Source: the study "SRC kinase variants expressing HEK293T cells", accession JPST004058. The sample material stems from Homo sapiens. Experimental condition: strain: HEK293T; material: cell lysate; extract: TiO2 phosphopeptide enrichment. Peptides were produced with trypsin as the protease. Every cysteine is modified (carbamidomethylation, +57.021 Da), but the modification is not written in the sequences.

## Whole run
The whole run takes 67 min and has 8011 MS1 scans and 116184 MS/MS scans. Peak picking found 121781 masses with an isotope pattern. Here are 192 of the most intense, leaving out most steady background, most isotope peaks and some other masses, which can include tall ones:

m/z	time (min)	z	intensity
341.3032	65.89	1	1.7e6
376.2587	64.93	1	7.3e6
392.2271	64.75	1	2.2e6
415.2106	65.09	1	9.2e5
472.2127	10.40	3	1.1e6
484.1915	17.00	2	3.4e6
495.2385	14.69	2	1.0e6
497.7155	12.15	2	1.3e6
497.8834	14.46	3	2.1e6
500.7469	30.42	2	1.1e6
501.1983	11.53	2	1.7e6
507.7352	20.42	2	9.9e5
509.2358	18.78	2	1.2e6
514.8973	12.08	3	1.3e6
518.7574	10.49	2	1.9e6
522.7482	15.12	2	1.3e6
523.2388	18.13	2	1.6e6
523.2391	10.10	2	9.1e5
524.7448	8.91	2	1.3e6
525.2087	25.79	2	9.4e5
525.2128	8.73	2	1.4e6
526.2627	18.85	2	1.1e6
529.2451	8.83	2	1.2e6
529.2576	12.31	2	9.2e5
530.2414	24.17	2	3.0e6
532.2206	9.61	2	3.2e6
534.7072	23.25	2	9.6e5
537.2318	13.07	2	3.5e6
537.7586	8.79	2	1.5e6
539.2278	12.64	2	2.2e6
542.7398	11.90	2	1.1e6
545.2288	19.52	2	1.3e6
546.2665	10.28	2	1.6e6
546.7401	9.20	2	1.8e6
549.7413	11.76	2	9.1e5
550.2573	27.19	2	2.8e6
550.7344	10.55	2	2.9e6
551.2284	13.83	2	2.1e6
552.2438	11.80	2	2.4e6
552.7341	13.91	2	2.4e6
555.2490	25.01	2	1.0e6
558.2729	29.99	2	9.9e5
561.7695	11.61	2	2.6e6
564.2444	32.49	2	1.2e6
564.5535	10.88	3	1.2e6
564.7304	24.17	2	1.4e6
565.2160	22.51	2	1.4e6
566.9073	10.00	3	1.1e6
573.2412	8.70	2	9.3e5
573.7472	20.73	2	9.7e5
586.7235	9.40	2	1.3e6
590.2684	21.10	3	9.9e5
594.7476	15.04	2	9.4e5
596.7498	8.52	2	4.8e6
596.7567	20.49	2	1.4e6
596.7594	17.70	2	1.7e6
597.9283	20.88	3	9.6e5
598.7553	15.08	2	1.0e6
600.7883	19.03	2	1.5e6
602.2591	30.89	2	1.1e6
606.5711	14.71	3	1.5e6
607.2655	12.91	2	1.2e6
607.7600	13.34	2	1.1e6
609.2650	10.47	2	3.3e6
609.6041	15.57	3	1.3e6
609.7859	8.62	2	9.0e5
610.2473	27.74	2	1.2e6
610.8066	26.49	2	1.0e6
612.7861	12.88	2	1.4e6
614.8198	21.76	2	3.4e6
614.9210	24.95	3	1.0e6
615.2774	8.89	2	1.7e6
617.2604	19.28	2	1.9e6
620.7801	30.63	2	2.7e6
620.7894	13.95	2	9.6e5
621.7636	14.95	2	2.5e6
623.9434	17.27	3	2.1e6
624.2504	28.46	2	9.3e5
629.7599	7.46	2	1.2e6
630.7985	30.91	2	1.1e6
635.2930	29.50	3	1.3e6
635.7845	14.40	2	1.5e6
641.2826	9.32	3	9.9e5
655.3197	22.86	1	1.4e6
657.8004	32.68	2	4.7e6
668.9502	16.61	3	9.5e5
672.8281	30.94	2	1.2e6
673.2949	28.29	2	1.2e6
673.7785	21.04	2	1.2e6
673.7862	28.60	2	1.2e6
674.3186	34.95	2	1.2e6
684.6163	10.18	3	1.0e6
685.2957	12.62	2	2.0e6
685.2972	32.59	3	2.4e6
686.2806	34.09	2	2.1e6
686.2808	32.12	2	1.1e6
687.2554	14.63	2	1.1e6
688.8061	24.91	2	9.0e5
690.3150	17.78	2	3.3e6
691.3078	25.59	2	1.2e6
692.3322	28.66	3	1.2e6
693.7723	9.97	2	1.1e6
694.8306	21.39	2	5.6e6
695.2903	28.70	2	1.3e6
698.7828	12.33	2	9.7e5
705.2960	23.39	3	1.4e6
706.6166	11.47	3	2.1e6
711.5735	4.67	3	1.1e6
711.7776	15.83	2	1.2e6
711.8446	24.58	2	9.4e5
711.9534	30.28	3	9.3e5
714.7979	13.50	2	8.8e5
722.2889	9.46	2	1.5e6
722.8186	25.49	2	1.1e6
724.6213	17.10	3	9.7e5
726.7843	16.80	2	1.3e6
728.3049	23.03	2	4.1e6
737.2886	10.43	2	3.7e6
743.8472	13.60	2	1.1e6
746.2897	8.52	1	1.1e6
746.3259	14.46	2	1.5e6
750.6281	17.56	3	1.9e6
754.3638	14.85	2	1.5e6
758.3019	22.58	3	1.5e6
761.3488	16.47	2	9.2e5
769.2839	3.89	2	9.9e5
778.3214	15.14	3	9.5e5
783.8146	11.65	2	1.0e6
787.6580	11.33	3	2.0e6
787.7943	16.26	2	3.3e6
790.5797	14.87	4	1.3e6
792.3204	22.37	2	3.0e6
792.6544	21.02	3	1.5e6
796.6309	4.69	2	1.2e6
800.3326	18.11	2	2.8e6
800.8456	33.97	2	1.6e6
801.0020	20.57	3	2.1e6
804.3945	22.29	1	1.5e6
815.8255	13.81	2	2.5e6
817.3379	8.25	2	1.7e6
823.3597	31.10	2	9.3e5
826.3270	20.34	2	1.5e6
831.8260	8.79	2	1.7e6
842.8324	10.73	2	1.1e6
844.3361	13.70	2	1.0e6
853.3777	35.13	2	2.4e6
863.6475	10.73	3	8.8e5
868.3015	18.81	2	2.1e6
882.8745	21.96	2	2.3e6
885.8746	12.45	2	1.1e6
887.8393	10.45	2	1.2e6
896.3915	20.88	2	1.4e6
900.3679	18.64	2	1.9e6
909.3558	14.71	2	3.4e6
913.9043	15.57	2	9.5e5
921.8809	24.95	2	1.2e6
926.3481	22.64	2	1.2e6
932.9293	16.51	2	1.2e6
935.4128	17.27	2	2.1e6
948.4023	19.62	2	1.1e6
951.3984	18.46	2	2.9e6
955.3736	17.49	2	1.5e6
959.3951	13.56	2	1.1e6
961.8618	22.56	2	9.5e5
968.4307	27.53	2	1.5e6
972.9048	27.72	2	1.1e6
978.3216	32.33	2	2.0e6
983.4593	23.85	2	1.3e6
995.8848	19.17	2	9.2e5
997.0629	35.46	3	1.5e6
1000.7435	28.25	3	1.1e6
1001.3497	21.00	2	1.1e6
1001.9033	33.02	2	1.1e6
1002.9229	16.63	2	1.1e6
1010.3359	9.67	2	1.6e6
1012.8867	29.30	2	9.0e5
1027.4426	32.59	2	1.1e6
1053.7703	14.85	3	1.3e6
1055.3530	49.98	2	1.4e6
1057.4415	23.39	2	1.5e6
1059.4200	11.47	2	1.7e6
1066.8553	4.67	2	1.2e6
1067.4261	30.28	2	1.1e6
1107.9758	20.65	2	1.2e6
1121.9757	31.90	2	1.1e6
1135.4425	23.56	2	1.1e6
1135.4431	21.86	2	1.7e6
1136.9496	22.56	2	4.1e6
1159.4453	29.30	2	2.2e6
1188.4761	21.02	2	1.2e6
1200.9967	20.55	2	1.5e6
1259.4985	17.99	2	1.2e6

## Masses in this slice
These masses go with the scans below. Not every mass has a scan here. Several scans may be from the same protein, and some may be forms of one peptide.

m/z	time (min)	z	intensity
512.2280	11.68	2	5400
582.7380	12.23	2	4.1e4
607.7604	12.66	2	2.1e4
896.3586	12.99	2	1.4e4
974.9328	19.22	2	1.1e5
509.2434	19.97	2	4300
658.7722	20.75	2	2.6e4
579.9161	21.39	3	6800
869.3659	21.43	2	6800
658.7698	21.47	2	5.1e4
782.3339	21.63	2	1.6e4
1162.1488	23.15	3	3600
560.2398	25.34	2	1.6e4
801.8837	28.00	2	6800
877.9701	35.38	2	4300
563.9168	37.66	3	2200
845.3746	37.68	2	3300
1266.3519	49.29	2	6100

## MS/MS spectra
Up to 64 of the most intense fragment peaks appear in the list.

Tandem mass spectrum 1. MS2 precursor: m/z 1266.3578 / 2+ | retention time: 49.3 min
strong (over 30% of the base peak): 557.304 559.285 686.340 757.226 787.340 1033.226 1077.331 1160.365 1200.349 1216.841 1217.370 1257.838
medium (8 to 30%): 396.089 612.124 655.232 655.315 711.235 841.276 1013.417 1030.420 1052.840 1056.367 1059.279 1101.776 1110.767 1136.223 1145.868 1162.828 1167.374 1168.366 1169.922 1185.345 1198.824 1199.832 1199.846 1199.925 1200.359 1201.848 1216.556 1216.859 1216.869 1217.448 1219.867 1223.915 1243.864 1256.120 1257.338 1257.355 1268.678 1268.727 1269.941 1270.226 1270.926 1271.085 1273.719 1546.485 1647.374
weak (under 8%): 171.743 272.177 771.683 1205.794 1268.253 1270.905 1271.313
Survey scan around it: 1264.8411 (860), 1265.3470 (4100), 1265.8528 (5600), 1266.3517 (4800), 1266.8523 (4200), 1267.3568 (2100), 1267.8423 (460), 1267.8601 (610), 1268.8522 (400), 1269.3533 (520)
Peak labels: -
Possible peptides: unidentified

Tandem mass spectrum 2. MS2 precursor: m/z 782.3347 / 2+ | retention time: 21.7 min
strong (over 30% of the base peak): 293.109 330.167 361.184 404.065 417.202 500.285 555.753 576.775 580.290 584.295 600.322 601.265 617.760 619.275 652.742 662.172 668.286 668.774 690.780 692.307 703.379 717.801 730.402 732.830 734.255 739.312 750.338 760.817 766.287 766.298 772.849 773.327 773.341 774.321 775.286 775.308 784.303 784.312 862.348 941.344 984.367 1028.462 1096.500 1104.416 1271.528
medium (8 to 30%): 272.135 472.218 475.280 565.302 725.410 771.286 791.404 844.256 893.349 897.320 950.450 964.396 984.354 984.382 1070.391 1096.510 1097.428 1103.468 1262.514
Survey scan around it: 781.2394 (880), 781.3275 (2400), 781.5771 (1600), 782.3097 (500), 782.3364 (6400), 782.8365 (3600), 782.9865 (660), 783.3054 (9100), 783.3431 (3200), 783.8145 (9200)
Peak labels: 330.17: b3; 565.30: y5; 601.27: b6-H2O; 617.76: y10(2+); 619.28: b6; 652.74: b11(2+); 668.29: y11(2+); 750.34: parent-CH4SO(2+); 773.33: parent-H2O(2+); 1103.47: y9
Possible peptides:
#1 IDTMGTY[+79.9663]HGM[+15.9949]TLK	90%

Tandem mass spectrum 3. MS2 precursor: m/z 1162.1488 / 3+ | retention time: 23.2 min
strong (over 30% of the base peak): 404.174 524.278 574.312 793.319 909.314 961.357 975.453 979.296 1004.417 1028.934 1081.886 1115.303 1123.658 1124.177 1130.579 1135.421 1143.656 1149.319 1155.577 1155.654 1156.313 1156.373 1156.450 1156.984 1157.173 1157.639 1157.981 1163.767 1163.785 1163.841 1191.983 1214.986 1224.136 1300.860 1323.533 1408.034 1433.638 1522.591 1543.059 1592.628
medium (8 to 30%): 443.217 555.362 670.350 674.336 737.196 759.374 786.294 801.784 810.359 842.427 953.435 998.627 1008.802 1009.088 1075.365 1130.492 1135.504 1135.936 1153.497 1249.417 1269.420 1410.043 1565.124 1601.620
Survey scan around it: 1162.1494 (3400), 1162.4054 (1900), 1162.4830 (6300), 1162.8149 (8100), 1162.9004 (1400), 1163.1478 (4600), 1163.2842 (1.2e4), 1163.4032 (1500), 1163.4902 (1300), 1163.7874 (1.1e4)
Peak labels: 443.22: b5; 524.28: b6-H2O; 670.35: b7; 801.78: y13(2+); 909.31: y16(2+); 1156.45: parent-NH3(3+); 1408.03: y28(2+); 1565.12: y31(2+)
Possible peptides:
#1 NAVASVQNGPGGGPSSSSIGSASKS[+79.9663]DES[+79.9663]STEETDK	5%
#2 NAVASVQNGPGGGPSSSSIGSASKSDES[+79.9663]S[+79.9663]TEETDK	5%
#3 NAVASVQNGPGGGPSSSSIGSASKS[+79.9663]DESS[+79.9663]TEETDK	5%
#4 NAVASVQNGPGGGPSSSSIGSAS[+79.9663]KSDES[+79.9663]STEETDK	5%
Positional isomers that this scan does not fully resolve.

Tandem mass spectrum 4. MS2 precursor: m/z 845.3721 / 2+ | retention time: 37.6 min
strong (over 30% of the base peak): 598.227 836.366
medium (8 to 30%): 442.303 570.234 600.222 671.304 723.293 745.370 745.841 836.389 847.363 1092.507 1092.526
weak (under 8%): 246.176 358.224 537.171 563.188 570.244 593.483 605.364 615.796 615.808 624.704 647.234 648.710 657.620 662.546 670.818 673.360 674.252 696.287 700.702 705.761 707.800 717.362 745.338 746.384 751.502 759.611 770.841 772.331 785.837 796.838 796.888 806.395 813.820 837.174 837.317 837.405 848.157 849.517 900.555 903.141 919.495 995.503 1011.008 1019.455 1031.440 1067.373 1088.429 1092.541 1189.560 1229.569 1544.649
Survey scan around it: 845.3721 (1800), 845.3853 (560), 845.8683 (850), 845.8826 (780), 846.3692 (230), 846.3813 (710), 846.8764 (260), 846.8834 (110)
Peak labels: 246.18: y2; 442.30: y4; 570.23: a5; 598.23: b5; 605.36: y5; 670.82: y10-H2O(2+); 671.30: y10-NH3(2+); 745.34: y11(2+); 772.33: b12(2+); 836.37: parent-H2O(2+); 1067.37: b8-H2O; 1092.53: y8; 1229.57: y9
Possible peptides:
#1 EAMEHPY[+79.9663]FYPVVK	98%

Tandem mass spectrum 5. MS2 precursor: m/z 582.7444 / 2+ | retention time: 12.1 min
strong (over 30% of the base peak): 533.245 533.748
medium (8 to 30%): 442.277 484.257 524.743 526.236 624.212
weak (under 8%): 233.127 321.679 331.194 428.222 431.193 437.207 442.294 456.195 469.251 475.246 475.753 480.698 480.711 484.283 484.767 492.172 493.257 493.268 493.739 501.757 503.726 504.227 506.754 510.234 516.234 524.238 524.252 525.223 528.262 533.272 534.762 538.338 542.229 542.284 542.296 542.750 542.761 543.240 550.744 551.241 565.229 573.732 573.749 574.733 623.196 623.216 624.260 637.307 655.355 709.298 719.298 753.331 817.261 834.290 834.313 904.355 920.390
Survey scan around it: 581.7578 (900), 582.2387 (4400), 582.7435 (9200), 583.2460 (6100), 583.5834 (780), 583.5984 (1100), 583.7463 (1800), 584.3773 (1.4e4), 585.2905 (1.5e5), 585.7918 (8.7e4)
Peak labels: 331.19: y3; 428.22: y4-NH3; 456.20: b4; 480.70: y8(2+); 525.22: b5-H3PO4; 533.75: parent-H3PO4(2+); 542.30: y5; 573.73: parent-H2O(2+); 623.20: b5; 709.30: y6; 817.26: b7-NH3; 834.29: b7; 920.39: b9-H3PO4
Possible peptides:
#1 GFNHS[+79.9663]PNPSK	99%

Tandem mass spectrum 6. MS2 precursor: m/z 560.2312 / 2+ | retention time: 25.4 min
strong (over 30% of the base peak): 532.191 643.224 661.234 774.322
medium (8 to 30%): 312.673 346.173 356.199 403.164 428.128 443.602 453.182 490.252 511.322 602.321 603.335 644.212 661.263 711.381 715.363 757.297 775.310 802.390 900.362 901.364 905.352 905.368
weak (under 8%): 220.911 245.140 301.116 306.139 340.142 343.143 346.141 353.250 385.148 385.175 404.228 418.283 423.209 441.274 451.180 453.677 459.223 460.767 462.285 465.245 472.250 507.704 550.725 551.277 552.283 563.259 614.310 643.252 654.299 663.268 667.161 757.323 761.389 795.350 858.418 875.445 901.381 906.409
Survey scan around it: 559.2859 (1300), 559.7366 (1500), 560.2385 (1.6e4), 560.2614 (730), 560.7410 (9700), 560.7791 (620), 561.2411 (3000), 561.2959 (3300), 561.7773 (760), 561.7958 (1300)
Peak labels: 346.14: b3; 453.18: y6(2+); 459.22: b4; 532.19: y3; 643.22: y4-H2O; 644.21: y4-NH3; 661.23: y4; 757.30: y5-NH3; 774.32: y5; 905.35: y6
Possible peptides:
#1 DVMLENY[+79.9663]R	99%

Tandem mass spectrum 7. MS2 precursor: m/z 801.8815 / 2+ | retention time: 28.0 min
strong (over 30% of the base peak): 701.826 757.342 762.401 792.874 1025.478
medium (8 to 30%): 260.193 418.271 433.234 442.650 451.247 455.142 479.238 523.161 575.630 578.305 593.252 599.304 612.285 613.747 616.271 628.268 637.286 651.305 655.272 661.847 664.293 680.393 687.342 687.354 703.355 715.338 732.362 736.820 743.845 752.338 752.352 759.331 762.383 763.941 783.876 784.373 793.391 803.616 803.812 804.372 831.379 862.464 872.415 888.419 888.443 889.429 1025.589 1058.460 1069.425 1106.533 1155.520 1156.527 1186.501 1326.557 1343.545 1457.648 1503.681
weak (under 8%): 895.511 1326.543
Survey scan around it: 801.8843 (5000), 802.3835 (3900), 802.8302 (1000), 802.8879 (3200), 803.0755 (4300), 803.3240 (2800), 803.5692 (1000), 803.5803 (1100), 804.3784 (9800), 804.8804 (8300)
Peak labels: 260.19: y2; 418.27: y4; 593.25: b9(2+); 651.31: y10(2+); 687.34: a6; 701.83: y11(2+); 715.34: b6; 743.85: y12-NH3(2+); 752.35: y12(2+); 792.87: parent-H2O(2+); 888.42: y7; 889.43: y7+i; 1025.48: y8; 1326.54: b11-NH3; 1343.55: b11; 1503.68: y12
Possible peptides:
#1 VTTFEHQY[+79.9663]VSAIK	99%

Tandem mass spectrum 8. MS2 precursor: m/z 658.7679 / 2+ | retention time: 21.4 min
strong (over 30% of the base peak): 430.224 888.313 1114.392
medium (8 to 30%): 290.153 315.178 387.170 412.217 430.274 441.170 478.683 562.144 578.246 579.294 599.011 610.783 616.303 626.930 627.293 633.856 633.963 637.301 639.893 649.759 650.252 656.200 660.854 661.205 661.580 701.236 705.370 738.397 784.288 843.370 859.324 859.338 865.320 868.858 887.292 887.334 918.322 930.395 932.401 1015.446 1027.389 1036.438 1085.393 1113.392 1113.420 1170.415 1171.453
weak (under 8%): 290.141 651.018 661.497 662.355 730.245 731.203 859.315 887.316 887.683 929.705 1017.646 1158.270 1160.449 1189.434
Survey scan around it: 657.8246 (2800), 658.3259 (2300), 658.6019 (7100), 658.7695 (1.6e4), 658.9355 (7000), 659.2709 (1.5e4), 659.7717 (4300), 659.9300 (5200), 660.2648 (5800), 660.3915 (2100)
Peak labels: 387.17: b3; 412.22: y4-H2O; 430.22: y4; 441.17: b4-NH3; 616.30: y5; 649.76: parent-H2O(2+); 650.25: parent-NH3(2+); 701.24: b5; 859.32: a6; 859.34: y6; 887.32: b6; 1027.39: y8-H2O; 1113.39: b8; 1160.45: y9; 1170.42: b9
Possible peptides:
#1 RDDAY[+79.9663]WPEGK	99%

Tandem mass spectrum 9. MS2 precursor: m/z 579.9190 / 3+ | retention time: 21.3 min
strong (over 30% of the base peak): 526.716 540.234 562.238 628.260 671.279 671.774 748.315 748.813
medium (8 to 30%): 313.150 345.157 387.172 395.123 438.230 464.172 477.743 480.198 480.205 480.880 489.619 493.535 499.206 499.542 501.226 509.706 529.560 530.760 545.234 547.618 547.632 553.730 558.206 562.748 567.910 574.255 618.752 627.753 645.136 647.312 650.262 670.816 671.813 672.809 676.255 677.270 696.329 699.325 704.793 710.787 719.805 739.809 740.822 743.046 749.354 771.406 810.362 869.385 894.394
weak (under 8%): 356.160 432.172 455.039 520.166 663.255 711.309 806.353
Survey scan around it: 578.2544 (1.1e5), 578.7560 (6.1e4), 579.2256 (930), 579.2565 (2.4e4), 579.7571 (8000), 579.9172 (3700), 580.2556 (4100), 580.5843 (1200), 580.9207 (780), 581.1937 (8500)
Peak labels: 356.16: y4(2+); 387.17: int. PSMA; 480.21: y11(3+); 526.72: y7(2+); 553.73: y8-NH3(2+); 562.24: y8(2+); 574.26: y3; 618.75: y9-H2O(2+); 627.75: y9(2+); 671.28: y10(2+); 710.79: y11-H2O(2+); 711.31: y4; 719.81: y11(2+); 739.81: y12-NH3(2+); 748.32: y12(2+); 748.81: y12(2+)+i; 869.39: parent(2+); 894.39: b9-H2O
Possible peptides:
#1 ELGPSMAPEDHY[+79.9663]RR	99%

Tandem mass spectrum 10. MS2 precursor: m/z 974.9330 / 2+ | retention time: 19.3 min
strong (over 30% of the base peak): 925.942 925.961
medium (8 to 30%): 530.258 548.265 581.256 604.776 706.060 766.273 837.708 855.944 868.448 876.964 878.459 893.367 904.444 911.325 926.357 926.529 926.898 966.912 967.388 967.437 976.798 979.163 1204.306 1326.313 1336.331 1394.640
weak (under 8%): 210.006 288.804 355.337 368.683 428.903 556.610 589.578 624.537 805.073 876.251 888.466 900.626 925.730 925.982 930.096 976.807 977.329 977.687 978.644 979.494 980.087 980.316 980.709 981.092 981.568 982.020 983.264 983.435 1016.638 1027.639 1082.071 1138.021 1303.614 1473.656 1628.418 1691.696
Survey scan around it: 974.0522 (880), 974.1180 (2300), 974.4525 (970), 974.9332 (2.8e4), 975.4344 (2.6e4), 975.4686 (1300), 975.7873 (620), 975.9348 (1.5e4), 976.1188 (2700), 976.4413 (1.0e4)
Peak labels: 530.26: y5-H3PO4; 604.78: b10(2+); 893.37: b15-NH3(2+); 925.94: parent-H3PO4(2+); 1303.61: b11-H2O; 1691.70: y14
Possible peptides:
#1 TRSRS[+79.9663]PESQVIGENT[+79.9663]K	15%
#2 TRSRS[+79.9663]PES[+79.9663]QVIGENTK	10%
#3 TRS[+79.9663]RS[+79.9663]PESQVIGENTK	5%
#4 TRS[+79.9663]RSPESQVIGENT[+79.9663]K	5%
Positional isomers that this scan does not fully resolve.

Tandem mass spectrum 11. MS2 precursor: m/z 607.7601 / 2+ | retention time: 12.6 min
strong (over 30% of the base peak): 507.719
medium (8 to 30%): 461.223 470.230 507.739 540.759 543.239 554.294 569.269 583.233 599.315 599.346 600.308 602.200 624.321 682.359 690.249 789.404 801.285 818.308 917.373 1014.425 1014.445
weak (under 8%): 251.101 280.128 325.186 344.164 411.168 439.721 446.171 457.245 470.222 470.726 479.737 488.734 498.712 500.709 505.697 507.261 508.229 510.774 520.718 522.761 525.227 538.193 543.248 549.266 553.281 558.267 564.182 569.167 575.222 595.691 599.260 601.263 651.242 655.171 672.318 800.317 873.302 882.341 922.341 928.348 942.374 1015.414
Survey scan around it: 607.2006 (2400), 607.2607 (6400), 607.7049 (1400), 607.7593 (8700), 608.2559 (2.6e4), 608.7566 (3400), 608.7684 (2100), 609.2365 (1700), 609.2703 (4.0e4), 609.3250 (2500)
Peak labels: 280.13: b3-H2O; 325.19: int. PVQ; 498.71: y8-H2O(2+); 507.26: b5-H2O; 507.72: y8(2+); 543.24: y9(2+); 575.22: y4; 690.25: y5; 801.29: y6-NH3; 818.31: y6; 917.37: y7; 1014.43: y8
Possible peptides:
#1 EAPVQDQGY[+79.9663]K	99%

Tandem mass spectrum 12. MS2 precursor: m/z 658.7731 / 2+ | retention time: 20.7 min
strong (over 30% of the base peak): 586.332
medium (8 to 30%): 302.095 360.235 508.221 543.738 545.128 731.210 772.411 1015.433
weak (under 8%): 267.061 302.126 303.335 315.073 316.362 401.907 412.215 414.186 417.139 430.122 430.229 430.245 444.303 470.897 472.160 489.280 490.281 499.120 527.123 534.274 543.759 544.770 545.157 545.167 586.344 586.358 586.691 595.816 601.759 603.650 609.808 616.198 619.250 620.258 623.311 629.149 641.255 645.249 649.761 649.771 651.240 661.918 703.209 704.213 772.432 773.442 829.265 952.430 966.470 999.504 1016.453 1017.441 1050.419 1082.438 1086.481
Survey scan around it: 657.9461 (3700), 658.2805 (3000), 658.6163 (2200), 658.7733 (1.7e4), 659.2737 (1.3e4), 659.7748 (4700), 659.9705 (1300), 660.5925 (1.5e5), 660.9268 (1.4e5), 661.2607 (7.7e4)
Peak labels: 302.10: b3; 315.07: int. AY[+79.9663]; 360.24: y3; 489.28: y4; 508.22: y7(2+); 527.12: b4-H2O; 543.74: y8(2+); 545.13: b4; 586.33: y5; 649.76: parent-H2O(2+); 703.21: a5; 731.21: b5; 772.41: y6; 1015.43: y7; 1086.48: y8
Possible peptides:
#1 DDAY[+79.9663]WPEGKR	99%

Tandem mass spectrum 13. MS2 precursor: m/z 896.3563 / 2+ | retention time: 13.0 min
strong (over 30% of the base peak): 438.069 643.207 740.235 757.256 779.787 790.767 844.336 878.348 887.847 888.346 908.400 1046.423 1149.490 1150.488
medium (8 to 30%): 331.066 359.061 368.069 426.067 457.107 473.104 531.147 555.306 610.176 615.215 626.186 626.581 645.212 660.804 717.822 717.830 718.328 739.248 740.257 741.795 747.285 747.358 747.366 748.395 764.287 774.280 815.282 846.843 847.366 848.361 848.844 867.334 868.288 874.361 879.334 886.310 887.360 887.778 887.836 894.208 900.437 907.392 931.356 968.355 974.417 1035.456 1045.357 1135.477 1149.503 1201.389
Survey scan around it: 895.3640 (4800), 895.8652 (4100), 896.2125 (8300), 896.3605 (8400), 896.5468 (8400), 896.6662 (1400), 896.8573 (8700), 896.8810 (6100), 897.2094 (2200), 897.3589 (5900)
Peak labels: 331.07: a2; 359.06: b2; 473.10: b3; 615.22: a5; 626.19: b5-NH3; 643.21: b5; 739.25: b6-H2O; 740.24: b6-NH3; 747.37: y7; 757.26: b6; 779.79: b13(2+); 847.37: parent-H3PO4(2+); 868.29: b7-NH3; 887.36: parent-H2O(2+); 887.84: parent-NH3(2+); 907.39: y8; 1035.46: y9; 1045.36: b8; 1149.49: y10; 1150.49: y10+i; 1201.39: b10-H2O
Possible peptides:
#1 DY[+79.9663]NGLNQCSSTTHSK	99%

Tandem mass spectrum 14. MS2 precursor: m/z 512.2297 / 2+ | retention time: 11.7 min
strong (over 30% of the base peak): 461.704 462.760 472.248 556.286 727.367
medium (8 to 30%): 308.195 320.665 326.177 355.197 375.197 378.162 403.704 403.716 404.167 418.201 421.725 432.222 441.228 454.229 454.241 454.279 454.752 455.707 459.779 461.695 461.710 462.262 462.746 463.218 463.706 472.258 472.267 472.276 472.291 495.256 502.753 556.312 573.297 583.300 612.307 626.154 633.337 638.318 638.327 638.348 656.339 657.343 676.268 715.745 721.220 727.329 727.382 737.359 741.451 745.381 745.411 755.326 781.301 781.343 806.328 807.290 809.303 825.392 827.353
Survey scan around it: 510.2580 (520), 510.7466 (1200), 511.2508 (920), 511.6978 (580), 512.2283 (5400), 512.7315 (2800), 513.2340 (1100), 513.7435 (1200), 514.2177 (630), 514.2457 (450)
Peak labels: 375.20: y3; 404.17: y7-H2O(2+); 454.23: b5-H3PO4; 454.24: y4-H2O; 461.70: y8(2+); 472.25: y4; 573.30: y5; 656.34: y6-H3PO4; 727.37: y7-H3PO4
Possible peptides:
#1 TPAT[+79.9663]TPEAR	80%
#2 T[+79.9663]PATTPEAR	15%
Positional isomers that this scan does not fully resolve.

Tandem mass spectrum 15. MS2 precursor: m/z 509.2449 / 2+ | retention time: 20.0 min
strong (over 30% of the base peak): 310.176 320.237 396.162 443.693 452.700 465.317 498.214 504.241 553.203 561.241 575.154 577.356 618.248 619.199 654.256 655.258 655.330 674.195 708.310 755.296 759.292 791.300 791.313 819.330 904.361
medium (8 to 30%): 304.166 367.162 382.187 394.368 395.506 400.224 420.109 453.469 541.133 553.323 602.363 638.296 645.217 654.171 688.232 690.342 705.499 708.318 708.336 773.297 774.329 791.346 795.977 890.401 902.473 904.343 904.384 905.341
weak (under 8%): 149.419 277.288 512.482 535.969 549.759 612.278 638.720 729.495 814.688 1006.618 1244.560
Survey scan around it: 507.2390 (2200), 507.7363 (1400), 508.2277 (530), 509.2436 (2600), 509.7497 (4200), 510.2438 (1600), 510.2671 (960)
Peak labels: 310.18: y2; 396.16: y5(2+); 443.69: y6-H2O(2+); 452.70: y6(2+); 553.20: y3; 654.26: y4; 708.31: b5; 773.30: y5-H2O; 791.31: y5; 904.38: y6
Possible peptides:
#1 ILHTY[+79.9663]YK	85%

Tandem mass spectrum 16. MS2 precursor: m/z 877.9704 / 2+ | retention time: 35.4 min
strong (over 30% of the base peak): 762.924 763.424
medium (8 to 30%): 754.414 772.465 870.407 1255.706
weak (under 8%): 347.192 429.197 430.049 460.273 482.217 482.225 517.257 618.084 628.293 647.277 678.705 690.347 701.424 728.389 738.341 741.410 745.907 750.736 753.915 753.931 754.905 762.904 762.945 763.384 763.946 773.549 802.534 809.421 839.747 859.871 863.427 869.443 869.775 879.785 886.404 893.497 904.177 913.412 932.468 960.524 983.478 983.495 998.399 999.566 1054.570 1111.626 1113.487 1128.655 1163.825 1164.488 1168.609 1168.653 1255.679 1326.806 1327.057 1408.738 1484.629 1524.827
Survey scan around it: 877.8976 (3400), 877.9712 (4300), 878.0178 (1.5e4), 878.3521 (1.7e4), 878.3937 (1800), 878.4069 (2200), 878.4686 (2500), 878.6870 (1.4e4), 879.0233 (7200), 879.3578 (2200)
Peak labels: 347.19: y3; 429.20: b4; 460.27: y4; 482.23: b5-H2O; 628.29: b6; 701.42: y6; 738.34: b7-H2O; 753.92: y14-H2O(2+); 754.41: y14-NH3(2+); 762.92: y14(2+); 763.42: y14(2+)+i; 772.47: y7; 869.44: parent-NH3(2+); 870.41: b8; 983.48: b9; 999.57: y9; 1255.71: y11; 1408.74: b13; 1524.83: y14
Possible peptides:
#1 TEPTAQQNLALQLAEK	99%

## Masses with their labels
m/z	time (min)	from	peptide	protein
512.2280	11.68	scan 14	TPAT[+79.9663]TPEAR (site uncertain)	THOC2
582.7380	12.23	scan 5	GFNHS[+79.9663]PNPSK	ZNF195
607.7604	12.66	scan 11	EAPVQDQGY[+79.9663]K	ZNF8
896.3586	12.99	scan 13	DY[+79.9663]NGLNQCSSTTHSK	ZNF195
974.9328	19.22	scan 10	TRSRS[+79.9663]PESQVIGENT[+79.9663]K (only a guess)	ZRANB2, if the peptide is right
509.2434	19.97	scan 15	ILHTY[+79.9663]YK	EIF3CL (or a close relative)
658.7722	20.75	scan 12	DDAY[+79.9663]WPEGKR	SAFB2
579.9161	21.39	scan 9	ELGPSMAPEDHY[+79.9663]RR	SAMD11
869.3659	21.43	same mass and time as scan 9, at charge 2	ELGPSMAPEDHY[+79.9663]RR	SAMD11
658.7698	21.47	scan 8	RDDAY[+79.9663]WPEGK	SAFB2
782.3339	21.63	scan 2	IDTMGTY[+79.9663]HGM[+15.9949]TLK	CDC73
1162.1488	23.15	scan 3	NAVASVQNGPGGGPSSSSIGSASKS[+79.9663]DES[+79.9663]STEETDK (only a guess)	THOC2, if the peptide is right
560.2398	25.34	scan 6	DVMLENY[+79.9663]R	ZNF195 (or a close relative)
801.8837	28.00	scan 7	VTTFEHQY[+79.9663]VSAIK	GNA11
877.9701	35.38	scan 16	TEPTAQQNLALQLAEK	EIF3CL (or a close relative)
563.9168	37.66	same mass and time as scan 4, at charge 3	EAMEHPY[+79.9663]FYPVVK	CSNK2A2
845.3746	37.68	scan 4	EAMEHPY[+79.9663]FYPVVK	CSNK2A2
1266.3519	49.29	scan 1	unknown	-

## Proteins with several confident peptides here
- Scans 5, 6 and 13: 3 peptides of Zinc finger protein 195 (ZNF195, O14628). These scans cover residues 31-38, 200-214 and 390-399 of its 629 residues. 1 of the peptides could also come from a close relative.
- Scans 8 and 12: 2 peptides of Scaffold attachment factor B2 (SAFB2, Q14151). These scans cover residues 737-747 of its 953 residues.
- Scans 15 and 16: 2 peptides of Eukaryotic translation initiation factor 3 subunit C-like protein (EIF3CL, B5ME19). These scans cover residues 508-514 and 848-863 of its 914 residues. Each could also come from a close relative.